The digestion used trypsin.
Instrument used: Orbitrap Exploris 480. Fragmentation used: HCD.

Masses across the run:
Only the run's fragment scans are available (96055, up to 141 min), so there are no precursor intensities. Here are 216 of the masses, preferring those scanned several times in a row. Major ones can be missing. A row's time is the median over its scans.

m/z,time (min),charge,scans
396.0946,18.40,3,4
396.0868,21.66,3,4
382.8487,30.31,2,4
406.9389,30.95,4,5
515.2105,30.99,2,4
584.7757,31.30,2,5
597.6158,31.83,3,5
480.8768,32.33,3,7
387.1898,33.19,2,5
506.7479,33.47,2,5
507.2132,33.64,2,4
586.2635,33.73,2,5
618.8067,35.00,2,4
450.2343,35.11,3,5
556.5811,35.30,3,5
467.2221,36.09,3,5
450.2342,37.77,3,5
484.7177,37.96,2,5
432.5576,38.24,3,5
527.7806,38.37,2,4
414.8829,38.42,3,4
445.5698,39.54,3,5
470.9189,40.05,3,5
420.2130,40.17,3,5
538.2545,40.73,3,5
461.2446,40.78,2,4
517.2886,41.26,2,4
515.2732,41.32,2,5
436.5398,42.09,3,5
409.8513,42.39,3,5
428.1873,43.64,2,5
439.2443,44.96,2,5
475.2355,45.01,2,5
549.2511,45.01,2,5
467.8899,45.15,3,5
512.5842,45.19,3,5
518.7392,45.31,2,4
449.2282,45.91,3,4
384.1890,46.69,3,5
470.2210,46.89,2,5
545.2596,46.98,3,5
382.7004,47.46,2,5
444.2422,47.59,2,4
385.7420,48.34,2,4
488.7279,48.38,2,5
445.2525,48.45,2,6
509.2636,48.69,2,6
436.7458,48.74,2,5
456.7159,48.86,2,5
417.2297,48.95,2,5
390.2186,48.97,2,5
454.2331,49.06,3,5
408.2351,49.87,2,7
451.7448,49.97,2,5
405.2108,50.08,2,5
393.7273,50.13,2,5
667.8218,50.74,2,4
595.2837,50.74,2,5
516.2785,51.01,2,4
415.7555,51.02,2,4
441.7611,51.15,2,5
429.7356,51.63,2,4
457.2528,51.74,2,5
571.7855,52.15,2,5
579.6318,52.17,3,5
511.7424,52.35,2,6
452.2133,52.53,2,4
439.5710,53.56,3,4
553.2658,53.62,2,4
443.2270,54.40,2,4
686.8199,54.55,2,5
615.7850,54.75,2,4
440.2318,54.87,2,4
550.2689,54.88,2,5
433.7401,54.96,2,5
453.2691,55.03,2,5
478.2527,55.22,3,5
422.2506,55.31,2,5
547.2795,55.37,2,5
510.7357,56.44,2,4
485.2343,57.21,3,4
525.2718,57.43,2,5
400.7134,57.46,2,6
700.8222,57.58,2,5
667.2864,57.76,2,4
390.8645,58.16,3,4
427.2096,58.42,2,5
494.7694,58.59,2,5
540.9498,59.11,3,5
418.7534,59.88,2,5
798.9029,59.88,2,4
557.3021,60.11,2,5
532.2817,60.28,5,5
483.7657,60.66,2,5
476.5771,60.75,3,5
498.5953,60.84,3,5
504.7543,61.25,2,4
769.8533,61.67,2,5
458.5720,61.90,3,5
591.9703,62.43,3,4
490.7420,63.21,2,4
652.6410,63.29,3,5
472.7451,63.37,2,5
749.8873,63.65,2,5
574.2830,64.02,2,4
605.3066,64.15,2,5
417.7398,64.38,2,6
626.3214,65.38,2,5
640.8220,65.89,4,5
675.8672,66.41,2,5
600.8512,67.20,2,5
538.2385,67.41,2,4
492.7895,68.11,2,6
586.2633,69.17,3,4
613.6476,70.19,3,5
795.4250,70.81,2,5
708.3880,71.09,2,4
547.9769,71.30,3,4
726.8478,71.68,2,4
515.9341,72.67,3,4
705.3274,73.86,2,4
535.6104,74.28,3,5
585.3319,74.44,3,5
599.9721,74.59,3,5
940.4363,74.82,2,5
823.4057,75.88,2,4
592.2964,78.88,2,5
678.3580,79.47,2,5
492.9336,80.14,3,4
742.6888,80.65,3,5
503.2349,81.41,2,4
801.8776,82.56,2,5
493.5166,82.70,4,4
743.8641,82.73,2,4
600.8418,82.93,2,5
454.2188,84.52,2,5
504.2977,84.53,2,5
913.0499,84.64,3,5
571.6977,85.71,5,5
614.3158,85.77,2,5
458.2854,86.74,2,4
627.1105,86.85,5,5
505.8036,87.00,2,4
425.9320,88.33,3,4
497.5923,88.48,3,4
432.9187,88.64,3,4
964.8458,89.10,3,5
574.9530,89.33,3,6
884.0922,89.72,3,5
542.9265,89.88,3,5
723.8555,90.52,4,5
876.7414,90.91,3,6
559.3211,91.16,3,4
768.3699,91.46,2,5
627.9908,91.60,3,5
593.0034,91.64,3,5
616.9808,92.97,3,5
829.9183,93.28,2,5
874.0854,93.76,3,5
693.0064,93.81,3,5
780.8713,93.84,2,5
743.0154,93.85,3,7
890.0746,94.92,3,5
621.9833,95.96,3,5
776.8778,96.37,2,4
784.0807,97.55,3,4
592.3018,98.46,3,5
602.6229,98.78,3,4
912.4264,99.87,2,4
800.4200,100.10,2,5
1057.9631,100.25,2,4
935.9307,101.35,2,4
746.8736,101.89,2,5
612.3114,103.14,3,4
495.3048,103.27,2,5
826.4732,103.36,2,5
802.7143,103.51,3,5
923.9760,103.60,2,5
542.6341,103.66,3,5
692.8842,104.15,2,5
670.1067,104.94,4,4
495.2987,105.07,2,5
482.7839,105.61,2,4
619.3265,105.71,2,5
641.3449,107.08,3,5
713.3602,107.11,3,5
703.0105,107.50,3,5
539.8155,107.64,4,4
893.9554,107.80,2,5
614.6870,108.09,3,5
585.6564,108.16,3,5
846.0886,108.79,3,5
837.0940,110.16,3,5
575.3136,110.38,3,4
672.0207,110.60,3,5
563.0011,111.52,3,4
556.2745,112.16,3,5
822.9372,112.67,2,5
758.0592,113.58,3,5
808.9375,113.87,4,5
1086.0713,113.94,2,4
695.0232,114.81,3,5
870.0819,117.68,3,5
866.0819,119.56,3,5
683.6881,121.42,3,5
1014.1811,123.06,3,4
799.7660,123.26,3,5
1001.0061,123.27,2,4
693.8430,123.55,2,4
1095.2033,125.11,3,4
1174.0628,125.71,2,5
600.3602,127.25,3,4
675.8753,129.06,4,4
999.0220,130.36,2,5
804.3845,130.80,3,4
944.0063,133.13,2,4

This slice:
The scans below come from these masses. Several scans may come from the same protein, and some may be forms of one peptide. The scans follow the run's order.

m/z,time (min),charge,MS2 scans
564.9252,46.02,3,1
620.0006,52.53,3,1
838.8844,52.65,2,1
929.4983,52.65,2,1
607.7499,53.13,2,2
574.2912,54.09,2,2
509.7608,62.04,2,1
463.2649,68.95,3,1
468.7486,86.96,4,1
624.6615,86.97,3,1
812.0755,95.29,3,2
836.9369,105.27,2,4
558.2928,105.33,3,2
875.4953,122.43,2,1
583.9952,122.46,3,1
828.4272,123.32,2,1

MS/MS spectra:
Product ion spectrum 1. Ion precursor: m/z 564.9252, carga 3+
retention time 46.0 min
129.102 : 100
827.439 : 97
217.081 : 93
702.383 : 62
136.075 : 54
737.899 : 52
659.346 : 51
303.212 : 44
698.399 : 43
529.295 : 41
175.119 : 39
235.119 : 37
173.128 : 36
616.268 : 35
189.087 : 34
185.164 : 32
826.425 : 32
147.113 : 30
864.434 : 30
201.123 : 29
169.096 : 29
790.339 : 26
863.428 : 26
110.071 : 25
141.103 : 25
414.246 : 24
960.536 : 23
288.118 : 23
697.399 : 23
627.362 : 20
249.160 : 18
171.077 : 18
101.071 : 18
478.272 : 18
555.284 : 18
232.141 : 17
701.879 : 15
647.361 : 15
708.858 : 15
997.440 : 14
Assigned peaks:
mz,ion
101.071,immonium Q
110.071,immonium H
173.128,a2+
175.119,y1+
201.123,b2+
616.268,y11++
790.339,y14++
Leading candidate: LSNFPHQM(ox)SGGMSQR
How sure: 65%
Other candidates: LSNFPHQMSGGM(ox)SQR, probability 25%
Localization is not certain.
From: Dipeptide ABC transporter component (dppD, Q1ML78, Rhizobium johnstonii)
Likely interfering peptide: TDAPRPPQPASSAPAAR (3+, m/z 563.96): b2+ 217.081, b3+ 288.118, y4+ 414.246, y7+ 659.346, y9+ 827.439

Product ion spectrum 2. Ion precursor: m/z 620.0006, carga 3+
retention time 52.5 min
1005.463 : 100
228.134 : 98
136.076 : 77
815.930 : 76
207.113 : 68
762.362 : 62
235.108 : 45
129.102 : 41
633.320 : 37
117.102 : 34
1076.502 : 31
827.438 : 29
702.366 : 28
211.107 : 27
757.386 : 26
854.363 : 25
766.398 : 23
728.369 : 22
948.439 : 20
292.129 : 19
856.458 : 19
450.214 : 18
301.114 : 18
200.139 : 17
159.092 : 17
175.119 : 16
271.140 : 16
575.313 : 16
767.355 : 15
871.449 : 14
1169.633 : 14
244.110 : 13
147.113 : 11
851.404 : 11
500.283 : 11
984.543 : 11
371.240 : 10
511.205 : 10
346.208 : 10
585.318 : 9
Assigned peaks:
mz,ion
136.076,immonium Y
175.119,y1+
200.139,a2+
211.107,b2-NH3+
228.134,b2+
371.240,y3+
585.318,y10++
702.366,y12++
728.369,b7-H2O+
757.386,y6+
766.398,y13++
815.930,y14++
856.458,y7+
871.449,y15-NH3++
984.543,y8+
1169.633,y10+
Leading candidate: VQVQYAGQKVEEQPVR
How sure: 98%
From: Dipeptide ABC transporter component (dppD, Q1ML78, Rhizobium johnstonii)
Likely interfering peptide: YAGWESAEAQK (2+, m/z 620.28): y1+ 147.113, b2+ 235.108, b3+ 292.129, y3+ 346.208, y6+ 633.320, y7+ 762.362, y8+ 948.439, y9+ 1005.463, y10+ 1076.502

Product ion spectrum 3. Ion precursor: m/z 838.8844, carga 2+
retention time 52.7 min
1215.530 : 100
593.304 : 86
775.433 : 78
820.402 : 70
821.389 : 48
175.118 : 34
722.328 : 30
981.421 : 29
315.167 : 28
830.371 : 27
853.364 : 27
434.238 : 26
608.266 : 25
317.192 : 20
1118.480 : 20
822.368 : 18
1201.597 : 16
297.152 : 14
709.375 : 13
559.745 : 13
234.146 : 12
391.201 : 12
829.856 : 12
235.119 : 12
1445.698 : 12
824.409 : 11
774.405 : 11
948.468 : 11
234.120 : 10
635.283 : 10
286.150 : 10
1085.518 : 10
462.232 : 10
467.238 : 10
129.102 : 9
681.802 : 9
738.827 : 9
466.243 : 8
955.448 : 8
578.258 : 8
Assigned peaks:
mz,ion
175.118,y1+
235.119,internal PH
286.150,y2-NH3+
297.152,b3-H2O+
315.167,b3+
434.238,a4+
462.232,b4+
559.745,y10++
608.266,y11++
635.283,y6+
681.802,y12++
722.328,y7+
738.827,y13++
824.409,b7+
830.371,p-NH3++
853.364,y8+
955.448,b8+
981.421,y9+
1118.480,y10+
1215.530,y11+
Leading candidate: LSNFPHQMSGGMSQR
How sure: 99%
From: Dipeptide ABC transporter component (dppD, Q1ML78, Rhizobium johnstonii)

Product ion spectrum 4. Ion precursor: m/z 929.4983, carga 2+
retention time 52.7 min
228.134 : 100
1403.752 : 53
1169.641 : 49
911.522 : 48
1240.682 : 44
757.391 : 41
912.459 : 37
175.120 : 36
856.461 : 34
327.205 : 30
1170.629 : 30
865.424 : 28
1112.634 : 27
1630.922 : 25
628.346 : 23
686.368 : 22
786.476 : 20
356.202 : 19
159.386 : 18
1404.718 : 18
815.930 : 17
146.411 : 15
The same neutral mass as scan 2, at another charge and at about the same time. Recurring here: scan 2's b2+, y1+, y6+, y7+, y10+ and y14++.
Assigned peaks:
mz,ion
175.120,y1+
228.134,b2+
327.205,b3+
628.346,y5+
757.391,y6+
815.930,y14++
856.461,y7+
1112.634,y9+
1169.641,y10+
1240.682,y11+
1403.752,y12+
Leading candidate: VQVQYAGQKVEEQPVR
How sure: 99%
From: Dipeptide ABC transporter component (dppD, Q1ML78, Rhizobium johnstonii)

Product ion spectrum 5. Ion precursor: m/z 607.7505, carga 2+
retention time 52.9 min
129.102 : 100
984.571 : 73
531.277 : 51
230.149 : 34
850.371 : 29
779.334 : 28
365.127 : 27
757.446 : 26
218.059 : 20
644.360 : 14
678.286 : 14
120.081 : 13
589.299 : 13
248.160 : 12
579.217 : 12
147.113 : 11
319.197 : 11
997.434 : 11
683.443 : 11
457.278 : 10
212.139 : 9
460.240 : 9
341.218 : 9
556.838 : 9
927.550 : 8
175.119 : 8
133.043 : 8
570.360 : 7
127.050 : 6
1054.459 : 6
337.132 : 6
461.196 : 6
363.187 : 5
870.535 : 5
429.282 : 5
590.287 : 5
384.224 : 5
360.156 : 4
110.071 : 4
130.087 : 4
Assigned peaks:
mz,ion
120.081,immonium F
133.043,a1+
175.119,y1+
218.059,b2+
337.132,a3+
365.127,b3+
579.217,y4+
678.286,y5+
779.334,y6+
850.371,y7+
997.434,y8+
1054.459,y9+
Leading candidate: C(cam)GFATVEC(cam)DR
How sure: 99%
From: Dipeptide ABC transporter component (dppD, Q1ML78, Rhizobium johnstonii)
Likely interfering peptide: TKGGIIIPDTAK (2+, m/z 607.36): y1+ 147.113, b2+ 230.149, y3+ 319.197, b5+ 457.278, y5+ 531.277, b6+ 570.360, y6+ 644.360, b7+ 683.443, y7+ 757.446, y9+ 927.550, y10+ 984.571

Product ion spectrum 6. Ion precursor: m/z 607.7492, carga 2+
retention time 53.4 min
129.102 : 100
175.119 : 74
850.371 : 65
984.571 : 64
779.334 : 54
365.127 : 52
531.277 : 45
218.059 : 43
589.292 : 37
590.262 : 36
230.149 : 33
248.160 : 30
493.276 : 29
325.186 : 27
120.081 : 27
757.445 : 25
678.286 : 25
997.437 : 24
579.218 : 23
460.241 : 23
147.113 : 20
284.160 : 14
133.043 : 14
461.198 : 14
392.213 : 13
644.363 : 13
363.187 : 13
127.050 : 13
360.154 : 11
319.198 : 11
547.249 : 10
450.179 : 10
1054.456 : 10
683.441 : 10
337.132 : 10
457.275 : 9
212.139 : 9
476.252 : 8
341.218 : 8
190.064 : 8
The same precursor as scan 5 and at about the same time. Shared peaks include scan 5's b3+, y1+, y4+, y5+, y6+, y7+, y8+ and y9+.
Assigned peaks:
mz,ion
120.081,immonium F
133.043,a1+
175.119,y1+
190.064,a2+
218.059,b2+
337.132,a3+
365.127,b3+
450.179,y3+
579.218,y4+
678.286,y5+
779.334,y6+
850.371,y7+
997.437,y8+
1054.456,y9+
Leading candidate: C(cam)GFATVEC(cam)DR
How sure: 99%
From: Dipeptide ABC transporter component (dppD, Q1ML78, Rhizobium johnstonii)
Likely interfering peptide: TKGGIIIPDTAK (2+, m/z 607.36): y1+ 147.113, b2+ 230.149, y3+ 319.198, b5+ 457.275, y5+ 531.277, y6+ 644.363, b7+ 683.441, y7+ 757.445, y10+ 984.571

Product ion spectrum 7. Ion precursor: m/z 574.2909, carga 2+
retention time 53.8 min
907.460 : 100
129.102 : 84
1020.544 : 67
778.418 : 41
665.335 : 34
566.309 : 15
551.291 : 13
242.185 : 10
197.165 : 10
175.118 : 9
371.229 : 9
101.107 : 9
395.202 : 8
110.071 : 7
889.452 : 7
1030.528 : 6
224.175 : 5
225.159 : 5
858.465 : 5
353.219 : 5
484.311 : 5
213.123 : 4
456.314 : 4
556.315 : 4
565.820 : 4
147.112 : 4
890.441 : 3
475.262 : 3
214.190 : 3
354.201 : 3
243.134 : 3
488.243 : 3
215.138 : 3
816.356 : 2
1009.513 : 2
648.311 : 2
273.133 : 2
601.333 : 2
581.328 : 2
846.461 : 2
Assigned peaks: none made
Leading candidate: unknown
Some peaks fit a peptide that may have been co-isolated: KLEINGVGYR (2+, m/z 574.82): y1+ 175.118, b2+ 242.185, b3+ 371.229, y3+ 395.202, b4+ 484.311, y5+ 551.291, y6+ 665.335, y7+ 778.418, y8+ 907.460, y9+ 1020.544

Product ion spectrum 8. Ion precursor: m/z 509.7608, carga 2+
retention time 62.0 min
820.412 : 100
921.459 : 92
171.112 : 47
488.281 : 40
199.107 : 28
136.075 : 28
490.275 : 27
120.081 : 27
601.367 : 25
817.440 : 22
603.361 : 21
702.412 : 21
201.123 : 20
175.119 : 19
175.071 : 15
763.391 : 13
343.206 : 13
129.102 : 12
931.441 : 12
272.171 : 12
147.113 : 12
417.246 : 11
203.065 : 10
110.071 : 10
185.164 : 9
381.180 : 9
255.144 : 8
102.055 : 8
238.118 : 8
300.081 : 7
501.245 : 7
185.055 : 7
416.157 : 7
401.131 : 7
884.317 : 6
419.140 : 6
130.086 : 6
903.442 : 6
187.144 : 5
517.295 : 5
Assigned peaks:
mz,ion
120.081,immonium F
171.112,a2+
175.119,y1+
199.107,b2+
238.118,b3-H2O+
255.144,y2-NH3+
272.171,y2+
343.206,y3+
416.157,b4+
490.275,y4+
501.245,p-NH3++
603.361,y5+
763.391,y6+
820.412,y7+
903.442,y8-H2O+
921.459,y8+
Leading candidate: PTGC(cam)LFAPR
How sure: 99%
From: Dipeptide ABC transporter component (dppD, Q1ML78, Rhizobium johnstonii)

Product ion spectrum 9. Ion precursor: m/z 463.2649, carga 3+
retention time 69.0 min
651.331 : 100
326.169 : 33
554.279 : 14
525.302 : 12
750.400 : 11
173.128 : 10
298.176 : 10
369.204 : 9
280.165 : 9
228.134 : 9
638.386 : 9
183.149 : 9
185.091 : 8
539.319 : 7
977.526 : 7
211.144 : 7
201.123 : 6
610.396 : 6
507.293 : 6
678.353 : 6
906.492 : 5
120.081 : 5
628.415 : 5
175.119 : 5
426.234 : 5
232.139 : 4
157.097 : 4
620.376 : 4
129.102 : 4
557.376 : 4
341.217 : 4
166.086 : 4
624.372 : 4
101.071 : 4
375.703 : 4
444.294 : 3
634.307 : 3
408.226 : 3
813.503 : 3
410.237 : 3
Assigned peaks:
mz,ion
101.071,immonium Q
129.102,internal GV-CO
157.097,internal GV
173.128,internal SI-CO
175.119,y1+
183.149,a2+
185.091,internal PS
201.123,internal SI
211.144,b2+
228.134,internal AGV
232.139,y2+
280.165,b3-H2O+
298.176,b3+
326.169,y6++
341.217,internal IAGV
375.703,y7++
426.234,internal PSIAG
525.302,internal PSIAGV
539.319,b6+
554.279,y5+
610.396,a7+
620.376,b7-H2O+
634.307,y6-NH3+
638.386,b7+
651.331,y6+
750.400,y7+
906.492,y9+
977.526,y10+
Leading candidate: LPSIAGVVPGQHGR
How sure: 99%
From: Dipeptide ABC transporter component (dppD, Q1ML78, Rhizobium johnstonii)

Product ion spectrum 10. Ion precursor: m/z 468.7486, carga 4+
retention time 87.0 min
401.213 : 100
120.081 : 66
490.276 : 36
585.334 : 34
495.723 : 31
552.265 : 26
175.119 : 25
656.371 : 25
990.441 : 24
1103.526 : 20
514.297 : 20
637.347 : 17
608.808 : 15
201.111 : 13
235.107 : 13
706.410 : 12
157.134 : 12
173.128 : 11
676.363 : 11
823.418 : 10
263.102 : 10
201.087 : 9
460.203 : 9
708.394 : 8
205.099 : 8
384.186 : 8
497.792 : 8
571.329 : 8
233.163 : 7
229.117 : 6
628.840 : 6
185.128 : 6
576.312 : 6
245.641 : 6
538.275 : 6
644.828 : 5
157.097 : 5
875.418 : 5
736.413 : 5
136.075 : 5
Assigned peaks:
mz,ion
136.075,immonium Y
157.134,internal AL-CO
175.119,y1+
185.128,internal AL
201.111,y3++
384.186,y3-NH3+
401.213,y3+
460.203,b8++
495.723,b9++
514.297,y4+
552.265,b10++
585.334,y5+
608.808,b11++
656.371,y6+
990.441,b9+
1103.526,b10+
Leading candidate: DPHHPYTAALLAALPER
How sure: 99%
From: Dipeptide ABC transporter component (dppD, Q1ML78, Rhizobium johnstonii)

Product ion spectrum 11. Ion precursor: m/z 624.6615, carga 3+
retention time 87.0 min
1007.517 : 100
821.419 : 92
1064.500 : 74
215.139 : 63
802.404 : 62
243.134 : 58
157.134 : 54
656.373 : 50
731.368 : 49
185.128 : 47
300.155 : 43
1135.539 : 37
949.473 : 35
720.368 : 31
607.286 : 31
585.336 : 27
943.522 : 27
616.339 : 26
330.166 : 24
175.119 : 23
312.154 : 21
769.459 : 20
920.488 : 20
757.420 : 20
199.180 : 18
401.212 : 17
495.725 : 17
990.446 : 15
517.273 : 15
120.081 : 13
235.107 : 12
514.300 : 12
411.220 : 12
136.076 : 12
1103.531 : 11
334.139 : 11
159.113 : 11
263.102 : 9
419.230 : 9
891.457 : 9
Same neutral mass as scan 10, in a different charge state and at about the same time. Recurring here: scan 10's b9+, b9++, b10+, y1+, y3+, y4+, y5+ and y6+.
Assigned peaks:
mz,ion
136.076,immonium Y
175.119,y1+
401.212,y3+
495.725,b9++
514.300,y4+
585.336,y5+
656.373,y6+
769.459,y7+
990.446,b9+
1103.531,b10+
Leading candidate: DPHHPYTAALLAALPER
How sure: 90%
From: Dipeptide ABC transporter component (dppD, Q1ML78, Rhizobium johnstonii)
Likely interfering peptide: IADFADVNLDR (2+, m/z 624.81): b2+ 185.128, b3+ 300.155, y4+ 517.273, y5+ 616.339, y6+ 731.368, y7+ 802.404, y8+ 949.473, y9+ 1064.500, y10+ 1135.539

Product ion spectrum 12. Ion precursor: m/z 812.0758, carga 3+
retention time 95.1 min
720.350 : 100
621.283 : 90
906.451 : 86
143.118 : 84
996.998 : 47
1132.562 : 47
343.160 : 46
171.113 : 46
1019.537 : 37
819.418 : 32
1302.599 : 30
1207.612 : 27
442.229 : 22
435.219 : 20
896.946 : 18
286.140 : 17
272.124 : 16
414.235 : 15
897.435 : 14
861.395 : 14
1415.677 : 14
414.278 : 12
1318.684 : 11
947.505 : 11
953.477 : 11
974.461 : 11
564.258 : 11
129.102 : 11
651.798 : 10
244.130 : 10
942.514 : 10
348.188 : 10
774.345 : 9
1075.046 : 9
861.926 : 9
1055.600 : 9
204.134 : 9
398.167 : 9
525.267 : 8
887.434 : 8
Assigned peaks:
mz,ion
129.102,y1-H2O+
143.118,a2+
171.113,b2+
204.134,y2+
244.130,internal DK
272.124,internal VDG
286.140,b3+
343.160,b4+
348.188,y4+
414.235,a5+
435.219,y5+
442.229,b5+
564.258,y6+
621.283,y7+
651.798,b13++
720.350,y8+
819.418,y9+
896.946,y18++
906.451,y10+
953.477,y19++
996.998,y20++
1019.537,y11+
1075.046,y22++
1132.562,y23++
1302.599,b13+
1318.684,y14+
1415.677,b14+
Leading candidate: AVDGVSLAC(cam)DKGEILSVVGESGSGK
How sure: 99%
From: Dipeptide ABC transporter component (dppD, Q1ML78, Rhizobium johnstonii)

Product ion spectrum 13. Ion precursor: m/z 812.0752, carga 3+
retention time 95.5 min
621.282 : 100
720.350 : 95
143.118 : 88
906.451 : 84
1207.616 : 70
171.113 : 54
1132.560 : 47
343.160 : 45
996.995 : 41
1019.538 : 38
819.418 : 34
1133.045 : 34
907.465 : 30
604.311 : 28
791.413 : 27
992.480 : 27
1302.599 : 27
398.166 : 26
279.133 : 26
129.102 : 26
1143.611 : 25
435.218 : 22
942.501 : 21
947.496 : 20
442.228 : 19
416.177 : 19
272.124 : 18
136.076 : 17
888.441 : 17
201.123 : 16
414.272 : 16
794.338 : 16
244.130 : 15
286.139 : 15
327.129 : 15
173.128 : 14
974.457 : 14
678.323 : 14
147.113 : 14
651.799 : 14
The same precursor as scan 12 and at about the same time. The peaks in common include that scan's y5+, y7+, y8+, y9+, y10+, y11+, y20++ and y23++.
Assigned peaks:
mz,ion
129.102,y1-H2O+
143.118,a2+
147.113,y1+
171.113,b2+
173.128,internal SL-CO
201.123,internal SL
244.130,internal DK
272.124,internal VDG
286.139,b3+
343.160,b4+
435.218,y5+
442.228,b5+
621.282,y7+
651.799,b13++
720.350,y8+
819.418,y9+
888.441,y10-H2O+
906.451,y10+
907.465,b18++
996.995,y20++
1019.538,y11+
1132.560,y23++
1302.599,b13+
Leading candidate: AVDGVSLAC(cam)DKGEILSVVGESGSGK
How sure: 99%
From: Dipeptide ABC transporter component (dppD, Q1ML78, Rhizobium johnstonii)

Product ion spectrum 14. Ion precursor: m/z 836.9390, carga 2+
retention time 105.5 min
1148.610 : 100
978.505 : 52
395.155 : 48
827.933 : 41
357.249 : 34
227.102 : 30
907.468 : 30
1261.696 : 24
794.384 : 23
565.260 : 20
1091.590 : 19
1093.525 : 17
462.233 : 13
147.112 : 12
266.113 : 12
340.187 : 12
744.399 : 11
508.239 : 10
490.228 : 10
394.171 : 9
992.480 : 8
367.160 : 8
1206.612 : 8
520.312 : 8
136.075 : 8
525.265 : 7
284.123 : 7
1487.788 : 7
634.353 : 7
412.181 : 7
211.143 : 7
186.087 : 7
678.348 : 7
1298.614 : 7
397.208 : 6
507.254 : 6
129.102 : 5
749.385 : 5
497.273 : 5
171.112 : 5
Assigned peaks:
mz,ion
129.102,y1-H2O+
136.075,immonium Y
147.112,y1+
171.112,internal LG
186.087,b2+
211.143,internal PL
227.102,internal PE
266.113,b3-NH3+
284.123,internal GPE
340.187,internal PEL
357.249,y3+
394.171,b4-H2O+
395.155,b4-NH3+
397.208,internal GPEL
412.181,b4+
497.273,a5+
507.254,b5-H2O+
508.239,b5-NH3+
520.312,y4+
525.265,b5+
565.260,b6-NH3+
634.353,y5+
678.348,b7-NH3+
744.399,y13++
749.385,b8-NH3+
794.384,y6+
827.933,p-H2O++
907.468,y7+
978.505,y8+
1091.590,y9+
1148.610,y10+
1261.696,y11+
1298.614,b12-H2O+
1487.788,y13+
Leading candidate: QGPELGLALC(cam)NYPLK
How sure: 99%
From: Dipeptide ABC transporter component (dppD, Q1ML78, Rhizobium johnstonii)
Likely interfering peptide: AANPLITGFNLAGEER (2+, m/z 836.94): y4+ 490.228, y9+ 992.480, y10+ 1093.525, y11+ 1206.612

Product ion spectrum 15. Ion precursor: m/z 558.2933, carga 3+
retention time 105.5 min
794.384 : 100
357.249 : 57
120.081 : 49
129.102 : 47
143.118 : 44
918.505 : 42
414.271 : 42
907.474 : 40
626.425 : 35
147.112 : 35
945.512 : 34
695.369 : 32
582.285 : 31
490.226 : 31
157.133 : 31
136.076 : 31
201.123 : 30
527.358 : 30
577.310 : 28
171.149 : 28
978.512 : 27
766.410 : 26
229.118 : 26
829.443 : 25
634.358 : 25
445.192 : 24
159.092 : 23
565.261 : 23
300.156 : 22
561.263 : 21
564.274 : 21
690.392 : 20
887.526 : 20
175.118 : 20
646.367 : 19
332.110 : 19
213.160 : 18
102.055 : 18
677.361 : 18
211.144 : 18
Same neutral mass as scan 14, at another charge and at about the same time. The peaks in common include scan 14's y1+, y3+, y5+, y6+, y7+ and y8+.
Assigned peaks:
mz,ion
102.055,immonium E
129.102,y1-H2O+
136.076,immonium Y
147.112,y1+
300.156,internal ELG
357.249,y3+
564.274,b6-H2O+
565.261,b6-NH3+
582.285,b6+
634.358,y5+
677.361,b7-H2O+
695.369,b7+
766.410,b8+
794.384,y6+
907.474,y7+
978.512,y8+
Leading candidate: QGPELGLALC(cam)NYPLK
How sure: 99%
From: Dipeptide ABC transporter component (dppD, Q1ML78, Rhizobium johnstonii)

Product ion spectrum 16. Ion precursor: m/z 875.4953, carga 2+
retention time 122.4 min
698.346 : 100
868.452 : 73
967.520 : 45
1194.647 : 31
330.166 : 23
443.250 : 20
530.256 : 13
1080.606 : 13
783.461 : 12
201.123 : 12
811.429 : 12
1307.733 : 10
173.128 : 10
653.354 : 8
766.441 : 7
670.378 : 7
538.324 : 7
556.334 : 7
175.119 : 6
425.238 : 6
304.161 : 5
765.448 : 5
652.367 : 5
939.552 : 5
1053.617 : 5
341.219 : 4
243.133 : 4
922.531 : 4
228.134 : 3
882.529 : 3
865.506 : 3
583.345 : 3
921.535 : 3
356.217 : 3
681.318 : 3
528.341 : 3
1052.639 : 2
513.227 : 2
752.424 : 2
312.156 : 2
Assigned peaks:
mz,ion
173.128,a2+
175.119,y1+
201.123,b2+
228.134,internal LN
243.133,internal IE
304.161,y2+
312.156,b3-H2O+
330.166,b3+
341.219,internal LLN
356.217,internal IEL
425.238,b4-H2O+
443.250,b4+
513.227,y4-NH3+
528.341,a5+
530.256,y4+
538.324,b5-H2O+
556.334,b5+
652.367,b6-H2O+
653.354,b6-NH3+
670.378,b6+
681.318,y6-NH3+
698.346,y6+
765.448,b7-H2O+
766.441,b7-NH3+
783.461,b7+
811.429,y7+
865.506,b8-NH3+
868.452,y8+
882.529,b8+
921.535,b9-H2O+
922.531,b9-NH3+
939.552,b9+
967.520,y9+
1052.639,b10+
1080.606,y10+
1194.647,y11+
1307.733,y12+
Leading candidate: SIELLNLVGIPAPEER
How sure: 99%
From: Dipeptide ABC transporter component (dppD, Q1ML78, Rhizobium johnstonii)

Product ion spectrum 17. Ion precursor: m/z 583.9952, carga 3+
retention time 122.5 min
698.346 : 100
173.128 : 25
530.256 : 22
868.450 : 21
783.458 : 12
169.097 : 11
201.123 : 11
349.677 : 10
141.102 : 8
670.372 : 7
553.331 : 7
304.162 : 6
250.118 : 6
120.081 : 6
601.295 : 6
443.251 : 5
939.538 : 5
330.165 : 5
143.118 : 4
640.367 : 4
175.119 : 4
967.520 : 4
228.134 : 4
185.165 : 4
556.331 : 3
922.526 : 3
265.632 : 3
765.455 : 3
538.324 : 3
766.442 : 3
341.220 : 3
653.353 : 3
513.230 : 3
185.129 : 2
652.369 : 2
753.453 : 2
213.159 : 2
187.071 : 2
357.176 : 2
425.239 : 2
Same neutral mass as scan 16, in a different charge state and at about the same time. Shared peaks include that scan's b7+, b9+, y1+, y2+, y4+, y6+, y8+ and y9+.
Assigned peaks:
mz,ion
141.102,internal PA-CO
169.097,internal PA
173.128,a2+
175.119,y1+
185.165,internal LV-CO
201.123,b2+
213.159,internal LV
228.134,internal LN
265.632,y4++
304.162,y2+
330.165,b3+
341.220,internal LLN
349.677,y6++
425.239,b4-H2O+
443.251,b4+
513.230,y4-NH3+
530.256,y4+
538.324,b5-H2O+
556.331,b5+
601.295,y5+
652.369,b6-H2O+
653.353,b6-NH3+
670.372,b6+
698.346,y6+
765.455,b7-H2O+
766.442,b7-NH3+
783.458,b7+
868.450,y8+
922.526,b9-NH3+
939.538,b9+
967.520,y9+
Leading candidate: SIELLNLVGIPAPEER
How sure: 99%
From: Dipeptide ABC transporter component (dppD, Q1ML78, Rhizobium johnstonii)

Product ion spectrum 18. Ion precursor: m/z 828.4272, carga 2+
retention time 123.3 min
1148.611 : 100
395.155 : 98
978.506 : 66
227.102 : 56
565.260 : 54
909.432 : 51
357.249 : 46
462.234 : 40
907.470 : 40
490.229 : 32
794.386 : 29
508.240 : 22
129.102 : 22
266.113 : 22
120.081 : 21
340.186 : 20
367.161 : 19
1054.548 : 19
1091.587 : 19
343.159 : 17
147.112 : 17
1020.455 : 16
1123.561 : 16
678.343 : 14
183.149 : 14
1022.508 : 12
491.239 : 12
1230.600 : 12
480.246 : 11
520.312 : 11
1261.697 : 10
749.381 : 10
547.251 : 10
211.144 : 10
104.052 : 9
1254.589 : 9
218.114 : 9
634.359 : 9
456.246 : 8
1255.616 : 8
Against scan 15, the neutral mass is about 17.02 Da lighter. Shared peaks include that scan's y1+, y3+, y5+, y6+, y7+ and y8+. Shifted by that mass: that scan's b6+ to 565.260, b7+ to 678.343, b8+ to 749.381.
Assigned peaks:
mz,ion
129.102,y1-H2O+
147.112,y1+
183.149,internal PL-CO
211.144,internal PL
227.102,internal PE
266.113,b3+
340.186,internal PEL
357.249,y3+
367.161,a4+
395.155,b4+
480.246,a5+
490.229,b5-H2O+
508.240,b5+
520.312,y4+
547.251,b6-H2O+
565.260,b6+
634.359,y5+
678.343,b7+
749.381,b8+
794.386,y6+
907.470,y7+
978.506,y8+
1091.587,y9+
1148.611,y10+
1261.697,y11+
Leading candidate: (pyro)-QGPELGLALC(cam)NYPLK
How sure: 99%
From: Dipeptide ABC transporter component (dppD, Q1ML78, Rhizobium johnstonii)
Likely interfering peptide: TGKPWGMDFPIMTIGDFVDTQK (3+, m/z 828.73): y8+ 909.432, b9+ 1020.455, y9+ 1022.508, y10+ 1123.561, b11+ 1230.600

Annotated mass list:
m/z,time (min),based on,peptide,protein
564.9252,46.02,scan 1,LSNFPHQM(ox)SGGMSQR (site uncertain),dppD
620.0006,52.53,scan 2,VQVQYAGQKVEEQPVR,dppD
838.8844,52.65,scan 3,LSNFPHQMSGGMSQR,dppD
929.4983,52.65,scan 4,VQVQYAGQKVEEQPVR,dppD
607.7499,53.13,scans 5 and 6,C(cam)GFATVEC(cam)DR,dppD
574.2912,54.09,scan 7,unknown,-
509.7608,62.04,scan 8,PTGC(cam)LFAPR,dppD
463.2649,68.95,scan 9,LPSIAGVVPGQHGR,dppD
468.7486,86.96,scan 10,DPHHPYTAALLAALPER,dppD
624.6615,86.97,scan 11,DPHHPYTAALLAALPER,dppD
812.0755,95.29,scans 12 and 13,AVDGVSLAC(cam)DKGEILSVVGESGSGK,dppD
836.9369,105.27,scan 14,QGPELGLALC(cam)NYPLK,dppD
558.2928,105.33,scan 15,QGPELGLALC(cam)NYPLK,dppD
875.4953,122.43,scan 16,SIELLNLVGIPAPEER,dppD
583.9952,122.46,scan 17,SIELLNLVGIPAPEER,dppD
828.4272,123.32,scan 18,(pyro)-QGPELGLALC(cam)NYPLK,dppD

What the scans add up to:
- Scans 1, 2, 3, 4, 5, 6, 8, 9, 10, 11, 12, 13, 14, 15, 16, 17 and 18: 9 peptides of Dipeptide ABC transporter component (dppD, Q1ML78, Rhizobium johnstonii). These scans cover residues 23-47, 132-162, 225-240, 245-261, 268-300 and 305-319 of its 339 residues.